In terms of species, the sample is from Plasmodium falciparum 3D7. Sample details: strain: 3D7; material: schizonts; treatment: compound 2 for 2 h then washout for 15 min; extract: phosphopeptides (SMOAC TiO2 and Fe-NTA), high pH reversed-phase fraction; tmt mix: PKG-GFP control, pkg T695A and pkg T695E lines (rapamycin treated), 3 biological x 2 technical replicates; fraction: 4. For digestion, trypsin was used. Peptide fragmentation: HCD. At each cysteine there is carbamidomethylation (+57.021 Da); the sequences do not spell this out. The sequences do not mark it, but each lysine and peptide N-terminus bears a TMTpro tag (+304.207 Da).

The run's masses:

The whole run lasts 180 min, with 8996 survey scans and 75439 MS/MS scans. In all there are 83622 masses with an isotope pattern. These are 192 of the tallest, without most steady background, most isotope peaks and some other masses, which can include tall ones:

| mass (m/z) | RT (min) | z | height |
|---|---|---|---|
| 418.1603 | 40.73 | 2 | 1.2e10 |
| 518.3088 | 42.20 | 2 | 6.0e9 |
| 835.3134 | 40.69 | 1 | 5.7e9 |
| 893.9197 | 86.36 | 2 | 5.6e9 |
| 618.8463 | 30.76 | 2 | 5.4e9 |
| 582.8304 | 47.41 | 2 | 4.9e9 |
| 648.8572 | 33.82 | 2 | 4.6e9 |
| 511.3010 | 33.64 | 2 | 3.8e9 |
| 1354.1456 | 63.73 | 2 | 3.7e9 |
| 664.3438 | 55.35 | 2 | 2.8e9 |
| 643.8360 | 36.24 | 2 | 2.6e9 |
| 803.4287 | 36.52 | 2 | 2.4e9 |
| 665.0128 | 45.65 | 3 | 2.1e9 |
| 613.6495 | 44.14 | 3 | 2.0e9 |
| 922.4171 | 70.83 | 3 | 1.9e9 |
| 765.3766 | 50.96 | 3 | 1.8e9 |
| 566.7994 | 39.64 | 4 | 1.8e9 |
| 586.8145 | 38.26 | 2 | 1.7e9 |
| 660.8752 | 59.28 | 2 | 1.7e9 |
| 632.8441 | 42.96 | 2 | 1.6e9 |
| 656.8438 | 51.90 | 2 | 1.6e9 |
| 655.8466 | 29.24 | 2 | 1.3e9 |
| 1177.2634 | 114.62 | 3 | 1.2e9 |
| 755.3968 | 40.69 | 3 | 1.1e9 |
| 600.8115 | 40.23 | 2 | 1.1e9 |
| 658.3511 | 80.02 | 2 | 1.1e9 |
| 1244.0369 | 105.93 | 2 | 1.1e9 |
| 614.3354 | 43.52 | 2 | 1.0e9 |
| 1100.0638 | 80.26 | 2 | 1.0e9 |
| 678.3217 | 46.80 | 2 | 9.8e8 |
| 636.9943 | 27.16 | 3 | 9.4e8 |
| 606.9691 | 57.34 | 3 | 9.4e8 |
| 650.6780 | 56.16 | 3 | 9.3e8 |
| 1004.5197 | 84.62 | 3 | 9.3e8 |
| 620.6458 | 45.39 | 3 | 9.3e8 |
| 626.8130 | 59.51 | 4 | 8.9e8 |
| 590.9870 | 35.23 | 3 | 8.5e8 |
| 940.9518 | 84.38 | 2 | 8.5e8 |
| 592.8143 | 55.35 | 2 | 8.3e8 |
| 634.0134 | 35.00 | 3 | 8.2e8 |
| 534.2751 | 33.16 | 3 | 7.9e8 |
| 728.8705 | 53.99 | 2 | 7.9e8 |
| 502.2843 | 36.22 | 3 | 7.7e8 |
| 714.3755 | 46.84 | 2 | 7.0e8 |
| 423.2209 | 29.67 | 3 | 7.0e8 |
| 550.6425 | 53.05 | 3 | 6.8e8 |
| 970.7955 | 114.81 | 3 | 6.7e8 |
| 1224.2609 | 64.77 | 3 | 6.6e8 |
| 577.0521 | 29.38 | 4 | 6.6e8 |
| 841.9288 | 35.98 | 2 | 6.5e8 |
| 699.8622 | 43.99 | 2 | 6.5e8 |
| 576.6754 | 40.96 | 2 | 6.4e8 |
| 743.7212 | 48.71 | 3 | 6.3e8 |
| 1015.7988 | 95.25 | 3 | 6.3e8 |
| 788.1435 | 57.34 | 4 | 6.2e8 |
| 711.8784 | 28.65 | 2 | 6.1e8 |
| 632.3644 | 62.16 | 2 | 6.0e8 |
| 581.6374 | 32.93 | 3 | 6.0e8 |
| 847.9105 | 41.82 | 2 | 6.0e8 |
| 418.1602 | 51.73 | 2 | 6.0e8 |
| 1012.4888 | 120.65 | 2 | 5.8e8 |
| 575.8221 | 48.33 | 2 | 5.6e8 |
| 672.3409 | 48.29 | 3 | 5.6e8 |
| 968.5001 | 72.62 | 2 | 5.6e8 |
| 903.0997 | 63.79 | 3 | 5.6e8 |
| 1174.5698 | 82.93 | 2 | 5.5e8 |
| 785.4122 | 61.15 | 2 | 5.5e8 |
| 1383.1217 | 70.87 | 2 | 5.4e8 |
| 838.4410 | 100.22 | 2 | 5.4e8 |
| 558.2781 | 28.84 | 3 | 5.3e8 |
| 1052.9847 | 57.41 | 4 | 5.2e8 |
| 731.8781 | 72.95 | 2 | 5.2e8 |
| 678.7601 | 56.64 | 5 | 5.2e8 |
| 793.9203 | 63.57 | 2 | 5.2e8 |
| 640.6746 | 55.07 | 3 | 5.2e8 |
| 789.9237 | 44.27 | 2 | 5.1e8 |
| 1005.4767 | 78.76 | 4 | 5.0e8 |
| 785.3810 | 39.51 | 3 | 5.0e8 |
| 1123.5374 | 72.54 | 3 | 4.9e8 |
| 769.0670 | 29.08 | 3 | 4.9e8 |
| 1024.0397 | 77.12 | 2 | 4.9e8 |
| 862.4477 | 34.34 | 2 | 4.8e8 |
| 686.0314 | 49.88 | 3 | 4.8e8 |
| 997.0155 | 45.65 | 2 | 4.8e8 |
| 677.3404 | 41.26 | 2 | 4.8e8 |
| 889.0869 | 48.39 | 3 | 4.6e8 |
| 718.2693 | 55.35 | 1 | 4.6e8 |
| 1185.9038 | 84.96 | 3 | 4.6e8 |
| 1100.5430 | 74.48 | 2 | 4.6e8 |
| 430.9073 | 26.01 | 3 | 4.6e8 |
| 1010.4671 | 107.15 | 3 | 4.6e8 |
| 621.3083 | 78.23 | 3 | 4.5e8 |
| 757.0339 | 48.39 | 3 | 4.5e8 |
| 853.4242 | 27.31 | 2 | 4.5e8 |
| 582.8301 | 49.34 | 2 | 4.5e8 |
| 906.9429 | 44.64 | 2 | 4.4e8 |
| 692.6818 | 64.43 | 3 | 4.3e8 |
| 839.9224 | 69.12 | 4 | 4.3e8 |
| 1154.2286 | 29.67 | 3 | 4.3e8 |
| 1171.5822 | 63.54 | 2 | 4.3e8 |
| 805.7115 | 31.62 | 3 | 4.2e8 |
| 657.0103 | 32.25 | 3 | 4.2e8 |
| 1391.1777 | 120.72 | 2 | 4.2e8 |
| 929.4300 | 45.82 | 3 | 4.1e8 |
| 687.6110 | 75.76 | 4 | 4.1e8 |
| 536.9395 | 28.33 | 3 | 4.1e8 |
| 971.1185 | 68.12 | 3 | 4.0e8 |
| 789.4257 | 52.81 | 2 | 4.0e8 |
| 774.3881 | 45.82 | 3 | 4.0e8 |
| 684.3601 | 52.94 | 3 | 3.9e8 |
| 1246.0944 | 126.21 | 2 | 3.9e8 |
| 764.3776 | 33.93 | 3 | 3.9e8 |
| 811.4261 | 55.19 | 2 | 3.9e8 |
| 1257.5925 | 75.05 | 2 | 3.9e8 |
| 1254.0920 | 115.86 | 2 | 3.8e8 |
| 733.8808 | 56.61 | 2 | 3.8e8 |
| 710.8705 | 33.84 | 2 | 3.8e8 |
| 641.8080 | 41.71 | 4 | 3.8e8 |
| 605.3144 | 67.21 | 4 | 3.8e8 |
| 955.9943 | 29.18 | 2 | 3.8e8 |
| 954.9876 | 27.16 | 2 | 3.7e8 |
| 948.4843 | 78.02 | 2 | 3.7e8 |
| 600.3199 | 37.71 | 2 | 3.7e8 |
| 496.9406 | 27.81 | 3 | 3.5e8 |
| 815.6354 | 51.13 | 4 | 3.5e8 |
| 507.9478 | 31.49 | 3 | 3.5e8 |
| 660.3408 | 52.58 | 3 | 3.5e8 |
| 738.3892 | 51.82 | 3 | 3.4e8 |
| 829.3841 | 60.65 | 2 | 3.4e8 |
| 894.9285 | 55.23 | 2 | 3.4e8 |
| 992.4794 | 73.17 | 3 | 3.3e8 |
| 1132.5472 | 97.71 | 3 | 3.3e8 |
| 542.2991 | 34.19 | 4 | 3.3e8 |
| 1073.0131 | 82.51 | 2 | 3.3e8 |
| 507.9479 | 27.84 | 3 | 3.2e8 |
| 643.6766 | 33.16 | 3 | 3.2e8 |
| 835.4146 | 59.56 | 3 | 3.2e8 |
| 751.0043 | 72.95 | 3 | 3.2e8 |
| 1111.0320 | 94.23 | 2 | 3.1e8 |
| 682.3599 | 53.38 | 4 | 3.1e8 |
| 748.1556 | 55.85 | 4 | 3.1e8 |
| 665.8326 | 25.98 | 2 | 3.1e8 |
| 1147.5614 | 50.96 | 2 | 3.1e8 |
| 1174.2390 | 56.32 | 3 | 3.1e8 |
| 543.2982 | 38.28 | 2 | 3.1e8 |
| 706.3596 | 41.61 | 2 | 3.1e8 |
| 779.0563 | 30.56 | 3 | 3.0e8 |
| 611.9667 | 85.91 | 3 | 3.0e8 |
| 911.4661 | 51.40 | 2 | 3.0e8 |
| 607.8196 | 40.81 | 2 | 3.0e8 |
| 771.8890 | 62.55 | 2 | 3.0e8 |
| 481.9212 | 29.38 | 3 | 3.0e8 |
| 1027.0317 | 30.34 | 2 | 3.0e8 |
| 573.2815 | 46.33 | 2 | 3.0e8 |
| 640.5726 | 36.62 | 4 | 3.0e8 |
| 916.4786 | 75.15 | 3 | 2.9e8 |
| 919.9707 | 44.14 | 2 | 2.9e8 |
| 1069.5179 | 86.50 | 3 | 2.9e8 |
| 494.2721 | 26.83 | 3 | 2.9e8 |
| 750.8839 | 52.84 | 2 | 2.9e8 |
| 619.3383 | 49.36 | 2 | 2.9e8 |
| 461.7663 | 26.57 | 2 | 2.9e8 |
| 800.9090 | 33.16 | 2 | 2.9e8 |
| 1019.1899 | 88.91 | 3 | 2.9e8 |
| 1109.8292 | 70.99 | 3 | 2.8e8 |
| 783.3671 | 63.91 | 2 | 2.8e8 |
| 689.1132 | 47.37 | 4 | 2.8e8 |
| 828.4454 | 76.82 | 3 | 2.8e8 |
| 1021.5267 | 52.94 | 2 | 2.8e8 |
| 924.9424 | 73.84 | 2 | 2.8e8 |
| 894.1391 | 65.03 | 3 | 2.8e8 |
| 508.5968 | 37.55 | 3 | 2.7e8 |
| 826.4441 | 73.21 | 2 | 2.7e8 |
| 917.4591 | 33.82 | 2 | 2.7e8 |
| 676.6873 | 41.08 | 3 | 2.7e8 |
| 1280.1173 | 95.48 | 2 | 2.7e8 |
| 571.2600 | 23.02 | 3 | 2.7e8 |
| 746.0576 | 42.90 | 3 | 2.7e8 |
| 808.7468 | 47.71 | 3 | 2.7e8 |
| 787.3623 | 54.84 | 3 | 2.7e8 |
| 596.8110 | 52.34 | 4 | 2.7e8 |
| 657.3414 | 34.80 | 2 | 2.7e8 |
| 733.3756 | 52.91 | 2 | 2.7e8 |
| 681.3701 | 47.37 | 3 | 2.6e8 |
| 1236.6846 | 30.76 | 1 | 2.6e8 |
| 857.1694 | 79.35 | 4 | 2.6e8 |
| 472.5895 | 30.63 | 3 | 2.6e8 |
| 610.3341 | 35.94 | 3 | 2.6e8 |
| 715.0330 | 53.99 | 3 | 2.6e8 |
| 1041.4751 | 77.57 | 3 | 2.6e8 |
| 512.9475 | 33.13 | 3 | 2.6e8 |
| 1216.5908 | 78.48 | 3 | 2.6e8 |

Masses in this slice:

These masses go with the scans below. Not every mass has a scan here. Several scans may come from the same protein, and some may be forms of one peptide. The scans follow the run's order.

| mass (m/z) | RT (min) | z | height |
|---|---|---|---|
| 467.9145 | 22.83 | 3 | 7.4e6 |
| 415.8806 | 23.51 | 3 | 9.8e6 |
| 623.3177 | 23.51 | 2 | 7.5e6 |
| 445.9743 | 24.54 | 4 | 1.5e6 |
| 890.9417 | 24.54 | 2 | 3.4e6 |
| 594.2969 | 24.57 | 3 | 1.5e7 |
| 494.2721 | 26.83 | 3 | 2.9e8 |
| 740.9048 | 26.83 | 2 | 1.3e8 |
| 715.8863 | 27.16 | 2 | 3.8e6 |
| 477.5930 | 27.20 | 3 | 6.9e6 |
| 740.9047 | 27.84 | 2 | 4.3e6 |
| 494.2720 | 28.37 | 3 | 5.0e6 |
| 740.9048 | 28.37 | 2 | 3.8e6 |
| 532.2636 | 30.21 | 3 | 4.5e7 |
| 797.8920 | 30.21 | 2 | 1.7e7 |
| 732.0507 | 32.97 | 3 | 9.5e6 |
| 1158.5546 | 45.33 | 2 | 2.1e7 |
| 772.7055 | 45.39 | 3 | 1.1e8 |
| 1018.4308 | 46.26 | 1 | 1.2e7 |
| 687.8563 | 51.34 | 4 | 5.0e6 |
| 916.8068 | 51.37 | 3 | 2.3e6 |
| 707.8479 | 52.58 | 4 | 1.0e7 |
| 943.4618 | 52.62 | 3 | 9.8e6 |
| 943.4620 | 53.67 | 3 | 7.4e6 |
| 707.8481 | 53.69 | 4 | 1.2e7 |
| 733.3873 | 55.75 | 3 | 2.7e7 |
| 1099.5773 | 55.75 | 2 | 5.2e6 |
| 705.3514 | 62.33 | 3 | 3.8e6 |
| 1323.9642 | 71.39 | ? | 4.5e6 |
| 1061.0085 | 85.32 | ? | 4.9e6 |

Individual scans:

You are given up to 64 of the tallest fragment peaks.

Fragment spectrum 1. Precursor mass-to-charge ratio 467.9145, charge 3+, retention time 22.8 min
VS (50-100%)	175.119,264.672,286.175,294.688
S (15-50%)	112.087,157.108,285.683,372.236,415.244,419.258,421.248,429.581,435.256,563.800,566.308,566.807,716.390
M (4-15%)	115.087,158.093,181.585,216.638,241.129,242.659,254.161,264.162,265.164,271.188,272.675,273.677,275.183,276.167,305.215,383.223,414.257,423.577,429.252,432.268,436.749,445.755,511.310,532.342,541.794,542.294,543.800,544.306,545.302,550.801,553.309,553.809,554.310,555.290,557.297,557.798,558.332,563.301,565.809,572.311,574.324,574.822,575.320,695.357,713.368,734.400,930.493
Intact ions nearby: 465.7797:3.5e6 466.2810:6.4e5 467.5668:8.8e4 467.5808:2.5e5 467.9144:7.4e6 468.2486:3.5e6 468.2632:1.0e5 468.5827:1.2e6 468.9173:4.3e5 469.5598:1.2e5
Assignments: 175.119 is y1+ +R | 419.258 is b1+ +N | 532.342 is b2+ +L | 734.400 is b4+ +SD | 157.108 is y1-H2O+ | 158.093 is y1-NH3+ | 285.683 is y4-H3PO4++ | 716.390 is b4-H2O+ | 435.256 is precursor-H3PO4+++ | 112.087 is imm. R-NH3 | 305.215 is intact tag
Best match: NLSDT[Phospho]RRR
Assignment confidence: 30%
Competing matches: NLS[Phospho]DTRRR, probability 20%
Protein: Nuclear polyadenylated RNA-binding protein NAB2, putative (PF3D7_0623100, C6KT67), if the peptide is right

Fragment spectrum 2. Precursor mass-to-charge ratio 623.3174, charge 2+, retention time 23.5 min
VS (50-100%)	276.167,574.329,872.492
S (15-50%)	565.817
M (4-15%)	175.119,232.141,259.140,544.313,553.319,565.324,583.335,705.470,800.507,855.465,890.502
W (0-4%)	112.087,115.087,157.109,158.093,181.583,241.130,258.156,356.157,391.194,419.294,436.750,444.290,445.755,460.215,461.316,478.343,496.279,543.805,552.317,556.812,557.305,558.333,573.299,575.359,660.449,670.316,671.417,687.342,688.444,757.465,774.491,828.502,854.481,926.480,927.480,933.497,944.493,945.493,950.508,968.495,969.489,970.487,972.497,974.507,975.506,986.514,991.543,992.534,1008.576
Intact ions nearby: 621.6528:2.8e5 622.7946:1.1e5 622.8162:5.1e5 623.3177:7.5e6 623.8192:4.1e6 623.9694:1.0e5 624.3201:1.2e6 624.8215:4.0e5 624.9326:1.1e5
Assignments: 175.119 is y1+ +R | 276.167 is y2+ +T | 391.194 is y3+ +D | 461.316 is b1+ +R | 575.359 is b2+ +N | 688.444 is b3+ +L | 157.109 is y1-H2O+ | 158.093 is y1-NH3+ | 258.156 is y2-H2O+ | 259.140 is y2-NH3+ | 460.215 is y4-H3PO4+ | 573.299 is y5-H3PO4+ | 687.342 is y6-H3PO4+ | 558.333 is b2-NH3+ | 671.417 is b3-NH3+ | 757.465 is b4-H3PO4+ | 872.492 is b5-H3PO4+ | 436.750 is b5-H3PO4++ | 660.449 is a3+ | 574.329 is precursor-H3PO4++ | 112.087 is imm. R-NH3
Best match: RNLS[Phospho]DTR
Assignment confidence: 99%
Competing matches: none
Protein: Nuclear polyadenylated RNA-binding protein NAB2, putative (PF3D7_0623100, C6KT67)

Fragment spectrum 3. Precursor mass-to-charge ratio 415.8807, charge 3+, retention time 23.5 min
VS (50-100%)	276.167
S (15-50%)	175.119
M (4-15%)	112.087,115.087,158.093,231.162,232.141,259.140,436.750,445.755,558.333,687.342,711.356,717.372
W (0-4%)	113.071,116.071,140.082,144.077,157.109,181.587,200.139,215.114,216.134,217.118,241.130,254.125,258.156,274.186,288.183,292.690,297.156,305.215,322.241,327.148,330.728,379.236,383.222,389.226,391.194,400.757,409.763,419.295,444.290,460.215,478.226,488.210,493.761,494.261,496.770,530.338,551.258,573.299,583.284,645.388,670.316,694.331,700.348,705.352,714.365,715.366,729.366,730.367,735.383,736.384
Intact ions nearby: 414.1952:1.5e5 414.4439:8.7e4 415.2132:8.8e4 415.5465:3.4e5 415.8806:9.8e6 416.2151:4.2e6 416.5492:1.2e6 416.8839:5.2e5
Same neutral mass as scan 2, at another charge and at about the same time. The peaks in common include scan 2's y1+, y2+ and y3+.
Assignments: 175.119 is y1+ +R | 276.167 is y2+ +T | 391.194 is y3+ +D | 231.162 is b1++ +R | 288.183 is b2++ +N | 157.109 is y1-H2O+ | 158.093 is y1-NH3+ | 258.156 is y2-H2O+ | 259.140 is y2-NH3+ | 460.215 is y4-H3PO4+ | 573.299 is y5-H3PO4+ | 687.342 is y6-H3PO4+ | 558.333 is b2-NH3+ | 379.236 is b4-H3PO4++ | 436.750 is b5-H3PO4++ | 383.222 is precursor-H3PO4+++ | 112.087 is imm. R-NH3 | 305.215 is intact tag
Best match: RNLS[Phospho]DTR
Assignment confidence: 99%
Competing matches: none
Protein: Nuclear polyadenylated RNA-binding protein NAB2, putative (PF3D7_0623100, C6KT67)

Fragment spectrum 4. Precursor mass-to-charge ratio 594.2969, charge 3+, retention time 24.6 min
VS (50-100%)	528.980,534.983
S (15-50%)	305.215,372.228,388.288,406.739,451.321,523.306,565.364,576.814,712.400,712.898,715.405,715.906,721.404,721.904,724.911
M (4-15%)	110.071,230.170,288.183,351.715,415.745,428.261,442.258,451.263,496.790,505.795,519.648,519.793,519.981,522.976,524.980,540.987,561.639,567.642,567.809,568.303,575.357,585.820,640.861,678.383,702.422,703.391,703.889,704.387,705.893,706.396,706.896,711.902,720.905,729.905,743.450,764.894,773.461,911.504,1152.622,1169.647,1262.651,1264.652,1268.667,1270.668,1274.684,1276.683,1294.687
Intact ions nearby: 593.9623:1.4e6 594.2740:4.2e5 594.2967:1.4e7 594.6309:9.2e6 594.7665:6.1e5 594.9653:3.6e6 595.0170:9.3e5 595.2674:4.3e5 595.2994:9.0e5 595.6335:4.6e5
Assignments: 451.321 is y1+ +K | 565.364 is y2+ +N | 702.422 is y3+ +H | 351.715 is y3++ | 773.461 is y4+ +A | 575.357 is b2+ +NR | 288.183 is b2++ | 1264.652 is y8-H3PO4+ | 743.450 is b4-H3PO4+ | 372.228 is b4-H3PO4++ | 561.639 is precursor-H3PO4+++ | 110.071 is imm. H | 305.215 is intact tag
Best match: NRVS[Phospho]S[Phospho]AHNK
Assignment confidence: 99%
Competing matches: none
Protein: Nuclear polyadenylated RNA-binding protein NAB2, putative (PF3D7_0623100, C6KT67)

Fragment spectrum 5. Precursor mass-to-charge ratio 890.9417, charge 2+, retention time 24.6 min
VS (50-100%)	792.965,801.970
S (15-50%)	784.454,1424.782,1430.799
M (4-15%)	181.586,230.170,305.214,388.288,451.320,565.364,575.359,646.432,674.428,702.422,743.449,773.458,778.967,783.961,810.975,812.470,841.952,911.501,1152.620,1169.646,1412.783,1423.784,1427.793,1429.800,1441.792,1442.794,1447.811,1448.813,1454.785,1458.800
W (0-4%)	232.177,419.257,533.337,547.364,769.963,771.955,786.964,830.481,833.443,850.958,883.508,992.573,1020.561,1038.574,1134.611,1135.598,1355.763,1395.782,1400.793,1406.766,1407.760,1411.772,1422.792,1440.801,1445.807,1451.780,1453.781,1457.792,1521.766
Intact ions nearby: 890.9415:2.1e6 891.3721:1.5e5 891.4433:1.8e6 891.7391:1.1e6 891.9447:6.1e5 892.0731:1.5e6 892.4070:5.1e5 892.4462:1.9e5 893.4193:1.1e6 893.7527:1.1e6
Same neutral mass as scan 4, in a different charge state and at about the same time. Shared peaks include scan 4's b2+, y1+, y2+, y3+ and y4+.
Assignments: 451.320 is y1+ +K | 565.364 is y2+ +N | 702.422 is y3+ +H | 773.458 is y4+ +A | 419.257 is b1+ +N | 575.359 is b2+ +R | 674.428 is b3+ +V | 743.449 is b4-H3PO4+ | 547.364 is a2+ | 646.432 is a3+ | 841.952 is precursor-H3PO4++ | 305.214 is intact tag
Best match: NRVS[Phospho]S[Phospho]AHNK
Assignment confidence: 90%
Competing matches: none
Protein: Nuclear polyadenylated RNA-binding protein NAB2, putative (PF3D7_0623100, C6KT67)

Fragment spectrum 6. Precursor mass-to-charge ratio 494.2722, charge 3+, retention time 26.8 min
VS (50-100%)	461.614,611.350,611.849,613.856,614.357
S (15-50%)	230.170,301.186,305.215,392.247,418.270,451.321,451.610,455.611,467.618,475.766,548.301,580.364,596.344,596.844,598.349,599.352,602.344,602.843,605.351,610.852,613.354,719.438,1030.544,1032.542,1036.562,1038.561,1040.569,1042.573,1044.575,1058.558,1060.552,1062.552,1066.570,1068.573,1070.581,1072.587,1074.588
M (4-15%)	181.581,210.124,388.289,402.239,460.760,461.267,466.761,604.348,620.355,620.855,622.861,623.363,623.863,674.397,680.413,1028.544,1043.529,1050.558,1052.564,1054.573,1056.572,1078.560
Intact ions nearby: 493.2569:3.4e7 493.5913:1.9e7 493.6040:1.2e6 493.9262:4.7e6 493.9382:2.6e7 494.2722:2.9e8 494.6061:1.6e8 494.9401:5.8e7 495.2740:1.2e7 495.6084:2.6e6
Assignments: 451.321 is y1+ +K | 580.364 is y2+ +E | 418.270 is y4++ +VR | 392.247 is b1+ +S | 719.438 is y3-NH3+ | 461.267 is b2-H3PO4+ | 548.301 is b3-H3PO4+ | 402.239 is b5-H3PO4++ | 466.761 is b6-H3PO4++ | 461.614 is precursor-H3PO4+++ | 305.215 is intact tag
Best match: SS[Phospho]SVREK
Assignment confidence: 55%
Competing matches: SSS[Phospho]VREK, probability 40%
Protein: Nuclear polyadenylated RNA-binding protein NAB2, putative (PF3D7_0623100, C6KT67)

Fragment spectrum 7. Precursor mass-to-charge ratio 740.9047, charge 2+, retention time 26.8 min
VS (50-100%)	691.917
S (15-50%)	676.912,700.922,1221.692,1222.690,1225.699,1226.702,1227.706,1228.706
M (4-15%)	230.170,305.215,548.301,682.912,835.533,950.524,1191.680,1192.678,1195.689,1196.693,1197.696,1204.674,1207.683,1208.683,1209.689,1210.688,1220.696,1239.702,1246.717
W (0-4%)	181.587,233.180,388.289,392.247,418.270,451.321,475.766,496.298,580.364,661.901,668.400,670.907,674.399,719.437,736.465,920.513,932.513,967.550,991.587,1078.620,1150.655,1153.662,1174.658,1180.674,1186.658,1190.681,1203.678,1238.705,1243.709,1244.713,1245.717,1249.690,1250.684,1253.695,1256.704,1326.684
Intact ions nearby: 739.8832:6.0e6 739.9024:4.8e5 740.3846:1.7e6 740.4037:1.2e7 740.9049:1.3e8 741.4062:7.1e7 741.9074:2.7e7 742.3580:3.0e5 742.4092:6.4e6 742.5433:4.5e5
Assignments: 451.321 is y1+ +K | 580.364 is y2+ +E | 736.465 is y3+ +R | 835.533 is y4+ +V | 418.270 is y4++ | 392.247 is b1+ +S | 719.437 is y3-NH3+ | 991.587 is y6-H3PO4+ | 496.298 is y6-H3PO4++ | 548.301 is b3-H3PO4+ | 932.513 is b6-H3PO4+ | 691.917 is precursor-H3PO4++ | 305.215 is intact tag
Best match: SSS[Phospho]VREK
Assignment confidence: 65%
Competing matches: SS[Phospho]SVREK, probability 30%
Protein: Nuclear polyadenylated RNA-binding protein NAB2, putative (PF3D7_0623100, C6KT67)

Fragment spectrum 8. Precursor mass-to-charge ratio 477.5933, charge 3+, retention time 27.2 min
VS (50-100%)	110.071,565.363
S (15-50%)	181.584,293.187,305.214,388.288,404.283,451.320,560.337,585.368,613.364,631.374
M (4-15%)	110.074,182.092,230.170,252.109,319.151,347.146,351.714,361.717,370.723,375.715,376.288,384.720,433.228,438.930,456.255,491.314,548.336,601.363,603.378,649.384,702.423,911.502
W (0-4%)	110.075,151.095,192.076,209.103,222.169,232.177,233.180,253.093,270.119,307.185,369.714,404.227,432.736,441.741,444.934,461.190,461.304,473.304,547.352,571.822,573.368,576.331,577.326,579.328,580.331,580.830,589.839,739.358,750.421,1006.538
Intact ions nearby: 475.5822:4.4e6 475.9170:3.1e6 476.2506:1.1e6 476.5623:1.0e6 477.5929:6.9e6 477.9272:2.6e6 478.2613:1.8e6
Compared with scan 5, the neutral mass is about 350.11 Da lighter. The peaks in common include scan 5's y1+, y2+ and y3+.
Assignments: 451.320 is y1+ +K | 565.363 is y2+ +N | 702.423 is y3+ +H | 351.714 is y3++ | 404.283 is b1+ +V | 491.314 is b2+ +S | 547.352 is y2-H2O+ | 548.336 is y2-NH3+ | 473.304 is b2-H2O+ | 560.337 is b3-H3PO4+ | 631.374 is b4-H3PO4+ | 384.720 is b5-H3PO4++ | 441.741 is b6-H3PO4++ | 376.288 is a1+ | 444.934 is precursor-H3PO4+++ | 209.103 is internal-AH | 252.109 is internal-HN | 110.071 is imm. H | 305.214 is intact tag
Best match: VSS[Phospho]AHNK
Assignment confidence: 95%
Competing matches: none
Protein: Nuclear polyadenylated RNA-binding protein NAB2, putative (PF3D7_0623100, C6KT67)

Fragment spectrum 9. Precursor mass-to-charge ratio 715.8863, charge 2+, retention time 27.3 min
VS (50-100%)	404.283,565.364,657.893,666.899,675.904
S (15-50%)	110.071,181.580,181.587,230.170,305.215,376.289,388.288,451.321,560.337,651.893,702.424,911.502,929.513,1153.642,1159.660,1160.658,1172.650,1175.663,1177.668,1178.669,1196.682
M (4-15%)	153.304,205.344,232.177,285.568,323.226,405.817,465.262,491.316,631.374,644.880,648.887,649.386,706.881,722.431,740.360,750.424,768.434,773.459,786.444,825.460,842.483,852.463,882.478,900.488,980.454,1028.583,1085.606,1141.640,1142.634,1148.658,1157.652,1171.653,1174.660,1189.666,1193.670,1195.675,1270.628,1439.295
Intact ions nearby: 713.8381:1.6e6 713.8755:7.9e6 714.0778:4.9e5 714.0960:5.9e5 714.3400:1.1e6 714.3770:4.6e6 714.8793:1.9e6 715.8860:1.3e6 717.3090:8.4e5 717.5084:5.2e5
Same neutral mass as scan 8, in a different charge state and at about the same time. Recurring here: that scan's b1+, b2+, y1+, y2+ and y3+.
Assignments: 451.321 is y1+ +K | 565.364 is y2+ +N | 702.424 is y3+ +H | 773.459 is y4+ +A | 404.283 is b1+ +V | 491.316 is b2+ +S | 980.454 is b6+ | 842.483 is y5-H3PO4+ | 929.513 is y6-H3PO4+ | 465.262 is y6-H3PO4++ | 560.337 is b3-H3PO4+ | 631.374 is b4-H3PO4+ | 768.434 is b5-H3PO4+ | 882.478 is b6-H3PO4+ | 376.289 is a1+ | 666.899 is precursor-H3PO4++ | 706.881 is precursor-H2O++ | 110.071 is imm. H | 305.215 is intact tag
Best match: VSS[Phospho]AHNK
Assignment confidence: 99%
Competing matches: none
Protein: Nuclear polyadenylated RNA-binding protein NAB2, putative (PF3D7_0623100, C6KT67)

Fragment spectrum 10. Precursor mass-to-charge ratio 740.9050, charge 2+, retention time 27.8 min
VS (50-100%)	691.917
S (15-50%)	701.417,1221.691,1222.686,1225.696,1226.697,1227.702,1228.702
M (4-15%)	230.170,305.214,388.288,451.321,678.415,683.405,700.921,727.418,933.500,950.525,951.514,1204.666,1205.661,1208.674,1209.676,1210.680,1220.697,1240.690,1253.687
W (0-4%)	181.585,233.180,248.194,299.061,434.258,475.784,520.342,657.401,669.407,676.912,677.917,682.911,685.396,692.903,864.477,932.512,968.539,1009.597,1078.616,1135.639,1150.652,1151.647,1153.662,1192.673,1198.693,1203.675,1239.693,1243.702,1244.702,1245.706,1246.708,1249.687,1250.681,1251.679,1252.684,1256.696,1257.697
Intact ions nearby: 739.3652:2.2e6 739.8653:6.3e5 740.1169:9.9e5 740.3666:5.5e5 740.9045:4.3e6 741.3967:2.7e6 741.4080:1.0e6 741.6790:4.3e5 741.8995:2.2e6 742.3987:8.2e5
Assignments: 451.321 is y1+ +K | 1009.597 is y6+ | 932.512 is b6-H3PO4+ | 691.917 is precursor-H3PO4++ | 305.214 is intact tag
Best match: S[Phospho]SSVREK
Assignment confidence: 85%
Competing matches: none
Protein: Nuclear polyadenylated RNA-binding protein NAB2, putative (PF3D7_0623100, C6KT67)

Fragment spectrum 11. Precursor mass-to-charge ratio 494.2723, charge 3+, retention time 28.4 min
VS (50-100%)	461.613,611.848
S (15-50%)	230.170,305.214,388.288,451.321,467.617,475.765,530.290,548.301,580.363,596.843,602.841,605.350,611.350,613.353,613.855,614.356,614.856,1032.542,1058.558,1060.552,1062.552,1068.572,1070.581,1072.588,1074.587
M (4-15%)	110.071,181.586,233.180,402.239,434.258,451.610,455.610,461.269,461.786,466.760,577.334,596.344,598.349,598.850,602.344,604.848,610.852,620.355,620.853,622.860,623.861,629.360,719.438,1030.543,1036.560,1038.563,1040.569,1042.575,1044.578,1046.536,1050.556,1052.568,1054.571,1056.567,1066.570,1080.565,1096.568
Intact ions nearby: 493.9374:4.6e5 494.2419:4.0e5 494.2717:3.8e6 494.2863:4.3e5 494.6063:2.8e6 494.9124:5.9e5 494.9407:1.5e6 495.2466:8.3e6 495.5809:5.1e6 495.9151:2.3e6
Assignments: 451.321 is y1+ +K | 580.363 is y2+ +E | 461.786 is y5++ +SVR | 719.438 is y3-NH3+ | 461.269 is b2-H3PO4+ | 548.301 is b3-H3PO4+ | 402.239 is b5-H3PO4++ | 466.760 is b6-H3PO4++ | 461.613 is precursor-H3PO4+++ | 305.214 is intact tag
Best match: S[Phospho]SSVREK
Assignment confidence: 65%
Competing matches: SS[Phospho]SVREK, probability 35%
Protein: Nuclear polyadenylated RNA-binding protein NAB2, putative (PF3D7_0623100, C6KT67)

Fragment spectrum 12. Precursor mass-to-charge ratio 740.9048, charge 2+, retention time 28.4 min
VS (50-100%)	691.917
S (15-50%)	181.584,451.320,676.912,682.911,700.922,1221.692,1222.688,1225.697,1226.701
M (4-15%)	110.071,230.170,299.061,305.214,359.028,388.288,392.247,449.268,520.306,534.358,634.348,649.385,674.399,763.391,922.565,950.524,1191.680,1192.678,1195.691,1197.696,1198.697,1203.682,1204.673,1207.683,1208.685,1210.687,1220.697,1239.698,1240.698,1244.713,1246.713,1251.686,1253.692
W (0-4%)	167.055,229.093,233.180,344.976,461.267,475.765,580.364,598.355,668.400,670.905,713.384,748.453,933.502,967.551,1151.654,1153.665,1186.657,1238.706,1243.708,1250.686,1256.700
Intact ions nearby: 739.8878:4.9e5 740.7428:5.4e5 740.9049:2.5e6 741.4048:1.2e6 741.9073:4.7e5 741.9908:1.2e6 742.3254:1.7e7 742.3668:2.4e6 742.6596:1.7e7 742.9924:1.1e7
Assignments: 451.320 is y1+ +K | 580.364 is y2+ +E | 922.565 is y5+ +SVR | 392.247 is b1+ +S | 461.267 is b2-H3PO4+ | 691.917 is precursor-H3PO4++ | 305.214 is intact tag
Best match: SS[Phospho]SVREK
Assignment confidence: 95%
Competing matches: none
Protein: Nuclear polyadenylated RNA-binding protein NAB2, putative (PF3D7_0623100, C6KT67)

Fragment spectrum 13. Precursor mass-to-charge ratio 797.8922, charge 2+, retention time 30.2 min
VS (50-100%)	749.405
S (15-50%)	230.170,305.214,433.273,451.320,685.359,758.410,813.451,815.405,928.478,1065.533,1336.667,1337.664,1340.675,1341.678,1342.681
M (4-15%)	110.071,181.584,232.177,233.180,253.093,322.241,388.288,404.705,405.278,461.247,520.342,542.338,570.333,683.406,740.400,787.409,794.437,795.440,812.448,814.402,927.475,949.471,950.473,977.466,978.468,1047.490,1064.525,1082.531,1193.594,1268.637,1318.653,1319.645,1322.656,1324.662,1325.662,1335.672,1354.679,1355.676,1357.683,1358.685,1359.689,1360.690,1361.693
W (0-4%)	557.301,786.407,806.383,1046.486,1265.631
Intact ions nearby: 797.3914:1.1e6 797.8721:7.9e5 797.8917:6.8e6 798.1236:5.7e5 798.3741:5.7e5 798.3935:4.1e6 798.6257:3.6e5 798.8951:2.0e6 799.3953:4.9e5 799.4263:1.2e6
Assignments: 451.320 is y1+ +K | 433.273 is b1+ +Q | 570.333 is b2+ +H | 685.359 is b3+ +D | 814.402 is b4+ +E | 977.466 is b5+ +Y | 520.342 is y2-H3PO4+ | 683.406 is y3-H3PO4+ | 812.448 is y4-H3PO4+ | 927.475 is y5-H3PO4+ | 1064.525 is y6-H3PO4+ | 1046.486 is b6-H3PO4+ | 405.278 is a1+ | 542.338 is a2+ | 786.407 is a4+ | 949.471 is a5+ | 110.071 is imm. H | 305.214 is intact tag
Best match: QHDEYS[Phospho]K
Assignment confidence: 99%
Competing matches: none
Protein: Nuclear polyadenylated RNA-binding protein NAB2, putative (PF3D7_0623100, C6KT67)

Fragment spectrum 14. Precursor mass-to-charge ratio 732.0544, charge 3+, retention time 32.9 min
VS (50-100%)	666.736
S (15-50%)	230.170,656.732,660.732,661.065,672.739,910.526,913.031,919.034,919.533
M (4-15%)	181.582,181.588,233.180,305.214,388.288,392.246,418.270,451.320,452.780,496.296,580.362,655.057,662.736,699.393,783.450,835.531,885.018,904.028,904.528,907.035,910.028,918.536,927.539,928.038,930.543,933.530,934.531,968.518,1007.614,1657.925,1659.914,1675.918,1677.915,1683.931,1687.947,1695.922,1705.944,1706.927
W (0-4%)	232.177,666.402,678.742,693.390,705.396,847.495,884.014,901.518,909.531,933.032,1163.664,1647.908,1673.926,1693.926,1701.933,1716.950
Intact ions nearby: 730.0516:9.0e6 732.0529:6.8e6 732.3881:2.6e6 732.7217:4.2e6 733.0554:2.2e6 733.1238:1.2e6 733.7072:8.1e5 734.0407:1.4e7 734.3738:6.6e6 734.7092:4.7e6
Relative to scan 12, this peptide measures about 713.35 Da heavier. Shared peaks include scan 12's b1+, y1+ and y2+.
Assignments: 451.320 is y1+ +K | 580.362 is y2+ +E | 835.531 is y4+ +VR | 418.270 is y4++ | 392.246 is b1+ +S | 452.780 is y5-H3PO4++ | 496.296 is y6-H3PO4++ | 1007.614 is b4-H3PO4+ | 699.393 is precursor-H3PO4+++ | 305.214 is intact tag
Best match: SNKS[Phospho]SS[Phospho]VREK
Assignment confidence: 80%
Competing matches: none
Protein: Nuclear polyadenylated RNA-binding protein NAB2, putative (PF3D7_0623100, C6KT67), if the peptide is right

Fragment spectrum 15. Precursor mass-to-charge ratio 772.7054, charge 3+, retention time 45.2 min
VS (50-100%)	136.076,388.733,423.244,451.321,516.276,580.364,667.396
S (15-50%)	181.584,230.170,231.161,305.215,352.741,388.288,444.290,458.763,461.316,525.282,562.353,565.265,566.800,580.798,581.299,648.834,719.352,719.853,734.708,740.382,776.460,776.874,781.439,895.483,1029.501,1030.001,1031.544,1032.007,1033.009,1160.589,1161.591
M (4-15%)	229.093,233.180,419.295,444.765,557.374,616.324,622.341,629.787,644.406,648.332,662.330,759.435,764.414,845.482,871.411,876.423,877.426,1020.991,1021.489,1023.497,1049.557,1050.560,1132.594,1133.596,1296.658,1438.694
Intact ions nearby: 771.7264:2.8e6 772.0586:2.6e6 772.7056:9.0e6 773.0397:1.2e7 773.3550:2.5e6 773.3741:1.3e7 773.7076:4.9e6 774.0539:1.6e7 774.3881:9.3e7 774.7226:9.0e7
Assignments: 451.321 is y1+ +K | 580.364 is y2+ +E | 667.396 is y3+ +S | 781.439 is y4+ +N | 895.483 is y5+ +N | 461.316 is b1+ +R | 231.161 is b1++ | 776.460 is b4+ +ISD | 388.733 is b4++ | 565.265 is b7++ +S[Phospho]AD | 629.787 is b8++ +E | 562.353 is y2-H2O+ | 764.414 is y4-NH3+ | 557.374 is b2-NH3+ | 644.406 is b3-NH3+ | 759.435 is b4-NH3+ | 845.482 is b5-H3PO4+ | 423.244 is b5-H3PO4++ | 458.763 is b6-H3PO4++ | 1031.544 is b7-H3PO4+ | 516.276 is b7-H3PO4++ | 1160.589 is b8-H3PO4+ | 580.798 is b8-H3PO4++ | 662.330 is b9-H3PO4++ | 719.352 is b10-H3PO4++ | 229.093 is internal-NN | 136.076 is imm. Y | 305.215 is intact tag | 581.299 is b8-H3PO4++ 13C | 719.853 is b10-H3PO4++ 13C | 1161.591 is b8-H3PO4+ 13C
Best match: RISDS[Phospho]ADEYNNSEK
Assignment confidence: 99%
Competing matches: none
Protein: Nuclear polyadenylated RNA-binding protein NAB2, putative (PF3D7_0623100, C6KT67)

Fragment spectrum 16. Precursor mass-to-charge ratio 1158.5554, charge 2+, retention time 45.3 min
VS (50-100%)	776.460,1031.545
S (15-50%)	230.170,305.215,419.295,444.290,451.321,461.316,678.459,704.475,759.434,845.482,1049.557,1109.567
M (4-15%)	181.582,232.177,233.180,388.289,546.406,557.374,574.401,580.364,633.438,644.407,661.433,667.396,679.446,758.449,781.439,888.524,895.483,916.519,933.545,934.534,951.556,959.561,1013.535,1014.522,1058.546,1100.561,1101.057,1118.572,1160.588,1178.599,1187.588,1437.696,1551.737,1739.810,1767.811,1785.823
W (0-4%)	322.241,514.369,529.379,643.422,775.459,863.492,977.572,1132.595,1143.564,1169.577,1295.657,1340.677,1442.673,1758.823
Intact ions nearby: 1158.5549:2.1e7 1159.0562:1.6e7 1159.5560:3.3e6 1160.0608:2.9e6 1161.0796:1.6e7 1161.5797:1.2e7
Same neutral mass as scan 15, in a different charge state and at about the same time. Recurring here: scan 15's b1+, b4+, y1+, y2+, y3+, y4+ and y5+.
Assignments: 451.321 is y1+ +K | 580.364 is y2+ +E | 667.396 is y3+ +S | 781.439 is y4+ +N | 895.483 is y5+ +N | 1058.546 is y6+ +Y | 1187.588 is y7+ +E | 461.316 is b1+ +R | 574.401 is b2+ +I | 661.433 is b3+ +S | 776.460 is b4+ +D | 1169.577 is y7-H2O+ | 1442.673 is y10-H3PO4+ | 557.374 is b2-NH3+ | 643.422 is b3-H2O+ | 644.407 is b3-NH3+ | 758.449 is b4-H2O+ | 759.434 is b4-NH3+ | 845.482 is b5-H3PO4+ | 916.519 is b6-H3PO4+ | 1031.545 is b7-H3PO4+ | 1160.588 is b8-H3PO4+ | 1437.696 is b10-H3PO4+ | 1551.737 is b11-H3PO4+ | 1767.811 is b13-H3PO4+ | 546.406 is a2+ | 633.438 is a3+ | 1109.567 is precursor-H3PO4++ | 305.215 is intact tag
Best match: RISDS[Phospho]ADEYNNSEK
Assignment confidence: 99%
Competing matches: none
Protein: Nuclear polyadenylated RNA-binding protein NAB2, putative (PF3D7_0623100, C6KT67)

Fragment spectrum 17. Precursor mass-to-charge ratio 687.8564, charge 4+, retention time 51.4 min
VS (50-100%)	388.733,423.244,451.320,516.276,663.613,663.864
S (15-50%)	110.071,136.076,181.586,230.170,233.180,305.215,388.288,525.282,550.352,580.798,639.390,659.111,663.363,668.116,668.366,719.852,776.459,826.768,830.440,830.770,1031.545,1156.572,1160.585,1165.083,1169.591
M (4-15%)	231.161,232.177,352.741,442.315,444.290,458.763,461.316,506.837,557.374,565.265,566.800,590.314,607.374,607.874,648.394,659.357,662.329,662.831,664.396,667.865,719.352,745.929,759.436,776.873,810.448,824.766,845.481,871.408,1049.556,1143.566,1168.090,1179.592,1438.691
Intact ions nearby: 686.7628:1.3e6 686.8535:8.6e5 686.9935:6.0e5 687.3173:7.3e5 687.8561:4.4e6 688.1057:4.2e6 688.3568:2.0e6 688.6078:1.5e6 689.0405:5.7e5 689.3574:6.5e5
Relative to scan 16, the neutral mass is about 432.30 Da heavier. Shared peaks include that scan's b1+, b4+ and y1+.
Assignments: 451.320 is y1+ +K | 442.315 is y2++ +K | 506.837 is y3++ +E | 550.352 is y4++ +S | 607.374 is y5++ +N | 664.396 is y6++ +N | 745.929 is y7++ +Y | 810.448 is y8++ +E | 461.316 is b1+ +R | 231.161 is b1++ | 776.459 is b4+ +ISD | 388.733 is b4++ | 565.265 is b7++ +S[Phospho]AD | 557.374 is b2-NH3+ | 759.436 is b4-NH3+ | 845.481 is b5-H3PO4+ | 423.244 is b5-H3PO4++ | 458.763 is b6-H3PO4++ | 1031.545 is b7-H3PO4+ | 516.276 is b7-H3PO4++ | 1160.585 is b8-H3PO4+ | 580.798 is b8-H3PO4++ | 662.329 is b9-H3PO4++ | 719.352 is b10-H3PO4++ | 663.363 is precursor-H3PO4++++ | 136.076 is imm. Y | 305.215 is intact tag | 607.874 is y5++ 13C | 662.831 is b9-H3PO4++ 13C | 663.613 is precursor-H3PO4++++ 13C | 663.864 is precursor-H3PO4++++ 13C2 | 719.852 is b10-H3PO4++ 13C
Best match: RISDS[Phospho]ADEYNNSEKK
Assignment confidence: 99%
Competing matches: none
Protein: Nuclear polyadenylated RNA-binding protein NAB2, putative (PF3D7_0623100, C6KT67)

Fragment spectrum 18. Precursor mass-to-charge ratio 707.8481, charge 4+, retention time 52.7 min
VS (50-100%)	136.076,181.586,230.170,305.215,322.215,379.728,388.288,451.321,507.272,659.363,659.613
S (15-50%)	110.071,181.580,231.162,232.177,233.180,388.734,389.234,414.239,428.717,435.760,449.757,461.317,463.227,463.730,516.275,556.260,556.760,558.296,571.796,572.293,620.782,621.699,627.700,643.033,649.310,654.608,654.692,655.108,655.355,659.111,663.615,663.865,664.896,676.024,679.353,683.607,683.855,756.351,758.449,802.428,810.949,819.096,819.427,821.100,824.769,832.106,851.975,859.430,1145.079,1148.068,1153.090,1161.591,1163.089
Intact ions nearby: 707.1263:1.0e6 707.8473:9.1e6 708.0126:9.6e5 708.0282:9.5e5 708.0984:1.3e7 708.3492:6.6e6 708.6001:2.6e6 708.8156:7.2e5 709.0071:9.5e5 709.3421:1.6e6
Compared with scan 17, this peptide measures about 79.97 Da heavier. Shared peaks include scan 17's b1+, b1++ and y1+. Moved by the same mass, divided by the ion's charge: scan 17's b4++ to 428.717.
Assignments: 451.321 is y1+ +K | 461.317 is b1+ +R | 231.162 is b1++ | 428.717 is b4++ +IS[Phospho]D | 322.215 is b3-H3PO4++ | 758.449 is b4-H3PO4+ | 379.728 is b4-H3PO4++ | 463.227 is b5-H3PO4++ | 556.260 is b7-H3PO4++ | 620.782 is b8-H3PO4++ | 136.076 is imm. Y | 305.215 is intact tag | 556.760 is b7-H3PO4++ 13C
Best match: RIS[Phospho]DS[Phospho]ADEYNNSEKK
Assignment confidence: 98%
Competing matches: none
Protein: Nuclear polyadenylated RNA-binding protein NAB2, putative (PF3D7_0623100, C6KT67)

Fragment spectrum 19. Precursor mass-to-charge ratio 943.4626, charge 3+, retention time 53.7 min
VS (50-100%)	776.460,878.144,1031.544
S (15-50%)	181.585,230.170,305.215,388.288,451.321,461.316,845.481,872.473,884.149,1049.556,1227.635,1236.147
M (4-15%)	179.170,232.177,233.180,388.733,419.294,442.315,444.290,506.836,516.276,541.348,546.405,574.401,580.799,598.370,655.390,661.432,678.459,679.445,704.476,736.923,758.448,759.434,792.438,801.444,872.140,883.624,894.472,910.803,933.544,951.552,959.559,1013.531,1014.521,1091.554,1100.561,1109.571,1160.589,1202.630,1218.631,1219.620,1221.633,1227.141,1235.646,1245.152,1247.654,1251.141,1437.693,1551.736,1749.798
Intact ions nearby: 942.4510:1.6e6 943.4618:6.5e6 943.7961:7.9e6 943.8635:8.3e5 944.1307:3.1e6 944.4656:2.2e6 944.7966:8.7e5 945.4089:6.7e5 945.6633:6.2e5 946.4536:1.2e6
Compared with scan 17, the neutral mass is about 79.97 Da heavier. Recurring here: that scan's b1+, b4+, b4++, y1+, y2++ and y3++.
Assignments: 451.321 is y1+ +K | 883.624 is y2+ +K | 442.315 is y2++ | 506.836 is y3++ +E | 461.316 is b1+ +R | 574.401 is b2+ +I | 661.432 is b3+ +S | 776.460 is b4+ +D | 388.733 is b4++ | 541.348 is y4-H3PO4++ | 598.370 is y5-H3PO4++ | 655.390 is y6-H3PO4++ | 736.923 is y7-H3PO4++ | 801.444 is y8-H3PO4++ | 894.472 is y10-H3PO4++ | 758.448 is b4-H2O+ | 759.434 is b4-NH3+ | 845.481 is b5-H3PO4+ | 1031.544 is b7-H3PO4+ | 516.276 is b7-H3PO4++ | 1160.589 is b8-H3PO4+ | 580.799 is b8-H3PO4++ | 1437.693 is b10-H3PO4+ | 1551.736 is b11-H3PO4+ | 546.405 is a2+ | 910.803 is precursor-H3PO4+++ | 305.215 is intact tag
Best match: RISDS[Phospho]ADEYNNS[Phospho]EKK
Assignment confidence: 99%
Competing matches: none
Protein: Nuclear polyadenylated RNA-binding protein NAB2, putative (PF3D7_0623100, C6KT67)

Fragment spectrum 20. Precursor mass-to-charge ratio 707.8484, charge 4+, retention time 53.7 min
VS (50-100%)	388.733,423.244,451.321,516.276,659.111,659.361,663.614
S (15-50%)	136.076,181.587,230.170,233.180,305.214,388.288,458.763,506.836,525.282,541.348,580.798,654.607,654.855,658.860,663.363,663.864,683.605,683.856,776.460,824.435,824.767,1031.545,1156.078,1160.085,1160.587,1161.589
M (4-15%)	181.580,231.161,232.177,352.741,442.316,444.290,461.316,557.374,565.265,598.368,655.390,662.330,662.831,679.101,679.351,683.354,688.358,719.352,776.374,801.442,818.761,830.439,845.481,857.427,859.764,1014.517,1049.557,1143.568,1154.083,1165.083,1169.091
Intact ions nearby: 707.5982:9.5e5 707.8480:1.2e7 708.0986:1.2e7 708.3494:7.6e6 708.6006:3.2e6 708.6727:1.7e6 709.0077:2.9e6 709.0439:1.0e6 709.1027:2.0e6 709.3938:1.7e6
Same precursor as scan 18. A modification may sit on another residue here, which would move the fragments between the two sites. The peaks in common include scan 18's b1+, b1++ and y1+.
Assignments: 451.321 is y1+ +K | 442.316 is y2++ +K | 506.836 is y3++ +E | 461.316 is b1+ +R | 231.161 is b1++ | 776.460 is b4+ +ISD | 388.733 is b4++ | 565.265 is b7++ +S[Phospho]AD | 541.348 is y4-H3PO4++ | 598.368 is y5-H3PO4++ | 655.390 is y6-H3PO4++ | 801.442 is y8-H3PO4++ | 557.374 is b2-NH3+ | 845.481 is b5-H3PO4+ | 423.244 is b5-H3PO4++ | 458.763 is b6-H3PO4++ | 1031.545 is b7-H3PO4+ | 516.276 is b7-H3PO4++ | 1160.587 is b8-H3PO4+ | 580.798 is b8-H3PO4++ | 662.330 is b9-H3PO4++ | 719.352 is b10-H3PO4++ | 776.374 is b11-H3PO4++ | 683.354 is precursor-H3PO4++++ | 136.076 is imm. Y | 305.214 is intact tag | 662.831 is b9-H3PO4++ 13C | 683.605 is precursor-H3PO4++++ 13C | 683.856 is precursor-H3PO4++++ 13C2 | 1161.589 is b8-H3PO4+ 13C
Best match: RISDS[Phospho]ADEYNNS[Phospho]EKK
Assignment confidence: 99%
Competing matches: none
Protein: Nuclear polyadenylated RNA-binding protein NAB2, putative (PF3D7_0623100, C6KT67)

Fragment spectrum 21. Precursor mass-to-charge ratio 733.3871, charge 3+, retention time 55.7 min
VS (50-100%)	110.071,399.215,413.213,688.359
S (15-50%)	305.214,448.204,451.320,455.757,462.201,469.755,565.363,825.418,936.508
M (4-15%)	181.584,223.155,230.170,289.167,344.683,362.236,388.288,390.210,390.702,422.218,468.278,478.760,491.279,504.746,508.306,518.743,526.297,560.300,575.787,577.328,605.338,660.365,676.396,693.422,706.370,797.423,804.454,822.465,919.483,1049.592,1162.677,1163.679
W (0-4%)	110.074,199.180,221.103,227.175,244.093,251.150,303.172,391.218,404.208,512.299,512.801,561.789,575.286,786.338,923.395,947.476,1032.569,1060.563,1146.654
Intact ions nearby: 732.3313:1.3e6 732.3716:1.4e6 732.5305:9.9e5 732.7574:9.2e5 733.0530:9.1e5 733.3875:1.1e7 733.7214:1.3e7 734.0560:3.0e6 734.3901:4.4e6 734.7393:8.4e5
Assignments: 451.320 is y1+ +K | 565.363 is y2+ +N | 693.422 is y3+ +Q | 822.465 is y4+ +E | 936.508 is y5+ +N | 1049.592 is y6+ +L | 1162.677 is y7+ +I | 362.236 is b1+ +G | 491.279 is b2+ +E | 786.338 is b4+ +S[Phospho]Q | 923.395 is b5+ +H | 462.201 is b5++ | 518.743 is b6++ +I | 575.286 is b7++ +I | 676.396 is y3-NH3+ | 804.454 is y4-H2O+ | 919.483 is y5-NH3+ | 1032.569 is y6-NH3+ | 560.300 is b3-H3PO4+ | 688.359 is b4-H3PO4+ | 825.418 is b5-H3PO4+ | 413.213 is b5-H3PO4++ | 469.755 is b6-H3PO4++ | 526.297 is b7-H3PO4++ | 199.180 is internal-II-CO | 223.155 is internal-HI-CO | 227.175 is internal-II | 244.093 is internal-NE | 251.150 is internal-HI | 110.071 is imm. H | 305.214 is intact tag | 575.787 is b7++ 13C | 1163.679 is y7+ 13C
Best match: GES[Phospho]QHIILNEQNK
Assignment confidence: 99%
Competing matches: none
Protein: Nuclear polyadenylated RNA-binding protein NAB2, putative (PF3D7_0623100, C6KT67)

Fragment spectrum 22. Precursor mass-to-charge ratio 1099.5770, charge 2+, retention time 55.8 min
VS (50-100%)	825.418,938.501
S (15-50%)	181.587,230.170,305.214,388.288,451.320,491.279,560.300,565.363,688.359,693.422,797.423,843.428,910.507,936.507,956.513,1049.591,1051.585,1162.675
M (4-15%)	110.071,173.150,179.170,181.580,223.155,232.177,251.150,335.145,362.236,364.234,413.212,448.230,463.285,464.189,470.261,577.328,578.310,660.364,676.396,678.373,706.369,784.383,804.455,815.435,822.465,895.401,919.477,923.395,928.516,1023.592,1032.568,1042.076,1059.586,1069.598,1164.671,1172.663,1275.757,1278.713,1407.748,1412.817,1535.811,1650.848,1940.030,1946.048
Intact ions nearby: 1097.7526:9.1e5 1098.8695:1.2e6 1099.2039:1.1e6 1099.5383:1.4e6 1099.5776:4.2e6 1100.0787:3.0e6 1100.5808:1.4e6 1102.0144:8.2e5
The same neutral mass as scan 21, in a different charge state and at about the same time. Recurring here: that scan's b5+, y1+, y2+, y3+, y4+, y5+, y6+ and y7+.
Assignments: 451.320 is y1+ +K | 565.363 is y2+ +N | 693.422 is y3+ +Q | 822.465 is y4+ +E | 936.507 is y5+ +N | 1049.591 is y6+ +L | 1162.675 is y7+ +I | 1275.757 is y8+ +I | 1412.817 is y9+ +H | 362.236 is b1+ +G | 491.279 is b2+ +E | 923.395 is b5+ +S[Phospho]QH | 676.396 is y3-NH3+ | 804.455 is y4-H2O+ | 919.477 is y5-NH3+ | 1032.568 is y6-NH3+ | 560.300 is b3-H3PO4+ | 688.359 is b4-H3PO4+ | 825.418 is b5-H3PO4+ | 938.501 is b6-H3PO4+ | 1051.585 is b7-H3PO4+ | 1164.671 is b8-H3PO4+ | 1278.713 is b9-H3PO4+ | 1407.748 is b10-H3PO4+ | 1535.811 is b11-H3PO4+ | 463.285 is a2+ | 895.401 is a5+ | 223.155 is internal-HI-CO | 251.150 is internal-HI | 364.234 is internal-HII | 470.261 is internal-ILNE | 110.071 is imm. H | 305.214 is intact tag
Best match: GES[Phospho]QHIILNEQNK
Assignment confidence: 99%
Competing matches: none
Protein: Nuclear polyadenylated RNA-binding protein NAB2, putative (PF3D7_0623100, C6KT67)

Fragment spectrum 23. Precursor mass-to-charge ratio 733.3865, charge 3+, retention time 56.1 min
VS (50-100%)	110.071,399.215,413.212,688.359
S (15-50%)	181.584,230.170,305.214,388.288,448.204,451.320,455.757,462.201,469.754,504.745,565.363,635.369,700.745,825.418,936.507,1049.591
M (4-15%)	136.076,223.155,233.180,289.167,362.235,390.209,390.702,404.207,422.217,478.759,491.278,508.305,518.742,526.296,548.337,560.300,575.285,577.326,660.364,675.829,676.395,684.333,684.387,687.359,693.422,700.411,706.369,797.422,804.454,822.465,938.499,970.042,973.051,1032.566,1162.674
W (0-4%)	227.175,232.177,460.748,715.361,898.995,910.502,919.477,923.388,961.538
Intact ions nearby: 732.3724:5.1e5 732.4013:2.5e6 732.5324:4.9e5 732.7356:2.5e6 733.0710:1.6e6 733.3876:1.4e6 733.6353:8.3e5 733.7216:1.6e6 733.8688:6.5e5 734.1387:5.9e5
The same neutral mass as scan 22, in a different charge state and at about the same time. Recurring here: that scan's b5+, y1+, y2+, y3+, y4+, y5+, y6+ and y7+.
Assignments: 451.320 is y1+ +K | 565.363 is y2+ +N | 693.422 is y3+ +Q | 822.465 is y4+ +E | 936.507 is y5+ +N | 1049.591 is y6+ +L | 1162.674 is y7+ +I | 362.235 is b1+ +G | 491.278 is b2+ +E | 923.388 is b5+ +S[Phospho]QH | 462.201 is b5++ | 518.742 is b6++ +I | 575.285 is b7++ +I | 548.337 is y2-NH3+ | 676.395 is y3-NH3+ | 804.454 is y4-H2O+ | 919.477 is y5-NH3+ | 1032.566 is y6-NH3+ | 560.300 is b3-H3PO4+ | 688.359 is b4-H3PO4+ | 825.418 is b5-H3PO4+ | 413.212 is b5-H3PO4++ | 938.499 is b6-H3PO4+ | 469.754 is b6-H3PO4++ | 526.296 is b7-H3PO4++ | 227.175 is internal-II | 110.071 is imm. H | 305.214 is intact tag
Best match: GES[Phospho]QHIILNEQNK
Assignment confidence: 99%
Competing matches: none
Protein: Nuclear polyadenylated RNA-binding protein NAB2, putative (PF3D7_0623100, C6KT67)

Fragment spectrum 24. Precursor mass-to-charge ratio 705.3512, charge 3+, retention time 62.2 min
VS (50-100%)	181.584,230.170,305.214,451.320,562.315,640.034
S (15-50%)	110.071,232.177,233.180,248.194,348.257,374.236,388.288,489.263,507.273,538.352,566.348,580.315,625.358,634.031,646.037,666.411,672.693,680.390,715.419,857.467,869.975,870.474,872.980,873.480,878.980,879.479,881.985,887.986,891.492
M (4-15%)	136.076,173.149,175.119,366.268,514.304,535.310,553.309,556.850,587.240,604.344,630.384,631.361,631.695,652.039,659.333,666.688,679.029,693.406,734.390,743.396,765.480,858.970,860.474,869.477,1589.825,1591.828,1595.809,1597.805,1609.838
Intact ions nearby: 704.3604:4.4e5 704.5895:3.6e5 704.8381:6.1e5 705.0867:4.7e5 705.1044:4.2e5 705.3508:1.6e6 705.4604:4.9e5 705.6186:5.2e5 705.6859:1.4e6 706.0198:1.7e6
Assignments: 451.320 is y1+ +K | 566.348 is y2+ +D | 680.390 is y3+ +N | 556.850 is y4++ +K | 630.384 is y5++ +F | 587.240 is b2+ +S[Phospho]D | 715.419 is y7-H3PO4++ | 489.263 is b2-H3PO4+ | 672.693 is precursor-H3PO4+++ | 305.214 is intact tag
Best match: S[Phospho]DTS[Phospho]FKNDK
Assignment confidence: 80%
Competing matches: S[Phospho]DT[Phospho]SFKNDK, probability 20%
Protein: Nuclear polyadenylated RNA-binding protein NAB2, putative (PF3D7_0623100, C6KT67)

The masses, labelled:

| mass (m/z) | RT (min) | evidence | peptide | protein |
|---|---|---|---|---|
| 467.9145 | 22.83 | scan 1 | NLSDT[Phospho]RRR (only a guess) | Nuclear polyadenylated RNA-binding protein NAB2, putative (C6KT67), if the peptide is right |
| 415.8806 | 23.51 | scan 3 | RNLS[Phospho]DTR | Nuclear polyadenylated RNA-binding protein NAB2, putative (C6KT67) |
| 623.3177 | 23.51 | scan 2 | RNLS[Phospho]DTR | Nuclear polyadenylated RNA-binding protein NAB2, putative (C6KT67) |
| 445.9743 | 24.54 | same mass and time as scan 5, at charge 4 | NRVS[Phospho]S[Phospho]AHNK | Nuclear polyadenylated RNA-binding protein NAB2, putative (C6KT67) |
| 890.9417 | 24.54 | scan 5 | NRVS[Phospho]S[Phospho]AHNK | Nuclear polyadenylated RNA-binding protein NAB2, putative (C6KT67) |
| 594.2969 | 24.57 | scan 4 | NRVS[Phospho]S[Phospho]AHNK | Nuclear polyadenylated RNA-binding protein NAB2, putative (C6KT67) |
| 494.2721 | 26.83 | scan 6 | SS[Phospho]SVREK (site uncertain) | Nuclear polyadenylated RNA-binding protein NAB2, putative (C6KT67) |
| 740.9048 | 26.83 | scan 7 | SSS[Phospho]VREK (site uncertain) | Nuclear polyadenylated RNA-binding protein NAB2, putative (C6KT67) |
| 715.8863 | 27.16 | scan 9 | VSS[Phospho]AHNK | Nuclear polyadenylated RNA-binding protein NAB2, putative (C6KT67) |
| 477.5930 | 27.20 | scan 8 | VSS[Phospho]AHNK | Nuclear polyadenylated RNA-binding protein NAB2, putative (C6KT67) |
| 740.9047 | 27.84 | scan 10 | S[Phospho]SSVREK | Nuclear polyadenylated RNA-binding protein NAB2, putative (C6KT67) |
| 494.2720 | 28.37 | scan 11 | S[Phospho]SSVREK (site uncertain) | Nuclear polyadenylated RNA-binding protein NAB2, putative (C6KT67) |
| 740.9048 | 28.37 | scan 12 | SS[Phospho]SVREK | Nuclear polyadenylated RNA-binding protein NAB2, putative (C6KT67) |
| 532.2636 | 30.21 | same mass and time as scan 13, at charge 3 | QHDEYS[Phospho]K | Nuclear polyadenylated RNA-binding protein NAB2, putative (C6KT67) |
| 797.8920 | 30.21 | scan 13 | QHDEYS[Phospho]K | Nuclear polyadenylated RNA-binding protein NAB2, putative (C6KT67) |
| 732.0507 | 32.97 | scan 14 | SNKS[Phospho]SS[Phospho]VREK (uncertain) | Nuclear polyadenylated RNA-binding protein NAB2, putative (C6KT67), if the peptide is right |
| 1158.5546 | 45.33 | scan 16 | RISDS[Phospho]ADEYNNSEK | Nuclear polyadenylated RNA-binding protein NAB2, putative (C6KT67) |
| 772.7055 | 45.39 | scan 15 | RISDS[Phospho]ADEYNNSEK | Nuclear polyadenylated RNA-binding protein NAB2, putative (C6KT67) |
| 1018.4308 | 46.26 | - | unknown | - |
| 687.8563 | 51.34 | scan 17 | RISDS[Phospho]ADEYNNSEKK | Nuclear polyadenylated RNA-binding protein NAB2, putative (C6KT67) |
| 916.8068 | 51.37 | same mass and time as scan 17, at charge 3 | RISDS[Phospho]ADEYNNSEKK | Nuclear polyadenylated RNA-binding protein NAB2, putative (C6KT67) |
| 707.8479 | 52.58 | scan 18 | RIS[Phospho]DS[Phospho]ADEYNNSEKK | Nuclear polyadenylated RNA-binding protein NAB2, putative (C6KT67) |
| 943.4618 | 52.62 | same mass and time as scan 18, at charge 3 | RIS[Phospho]DS[Phospho]ADEYNNSEKK | Nuclear polyadenylated RNA-binding protein NAB2, putative (C6KT67) |
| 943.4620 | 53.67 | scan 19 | RISDS[Phospho]ADEYNNS[Phospho]EKK | Nuclear polyadenylated RNA-binding protein NAB2, putative (C6KT67) |
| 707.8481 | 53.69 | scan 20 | RISDS[Phospho]ADEYNNS[Phospho]EKK | Nuclear polyadenylated RNA-binding protein NAB2, putative (C6KT67) |
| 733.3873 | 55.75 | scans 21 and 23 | GES[Phospho]QHIILNEQNK | Nuclear polyadenylated RNA-binding protein NAB2, putative (C6KT67) |
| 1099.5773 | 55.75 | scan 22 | GES[Phospho]QHIILNEQNK | Nuclear polyadenylated RNA-binding protein NAB2, putative (C6KT67) |
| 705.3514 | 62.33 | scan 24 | S[Phospho]DTS[Phospho]FKNDK (site uncertain) | Nuclear polyadenylated RNA-binding protein NAB2, putative (C6KT67) |
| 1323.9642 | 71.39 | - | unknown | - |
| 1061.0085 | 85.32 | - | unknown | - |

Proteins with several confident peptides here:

- Scans 2, 3, 4, 5, 6, 7, 8, 9, 10, 11, 12, 13, 15, 16, 17, 18, 19, 20, 21, 22, 23 and 24: 9 peptides of Nuclear polyadenylated RNA-binding protein NAB2, putative (PF3D7_0623100, C6KT67). These scans cover residues 82-90, 94-107, 116-124, 134-140, 258-272 and 715-727 of its 786 residues. Scans 1 and 14 may belong here too.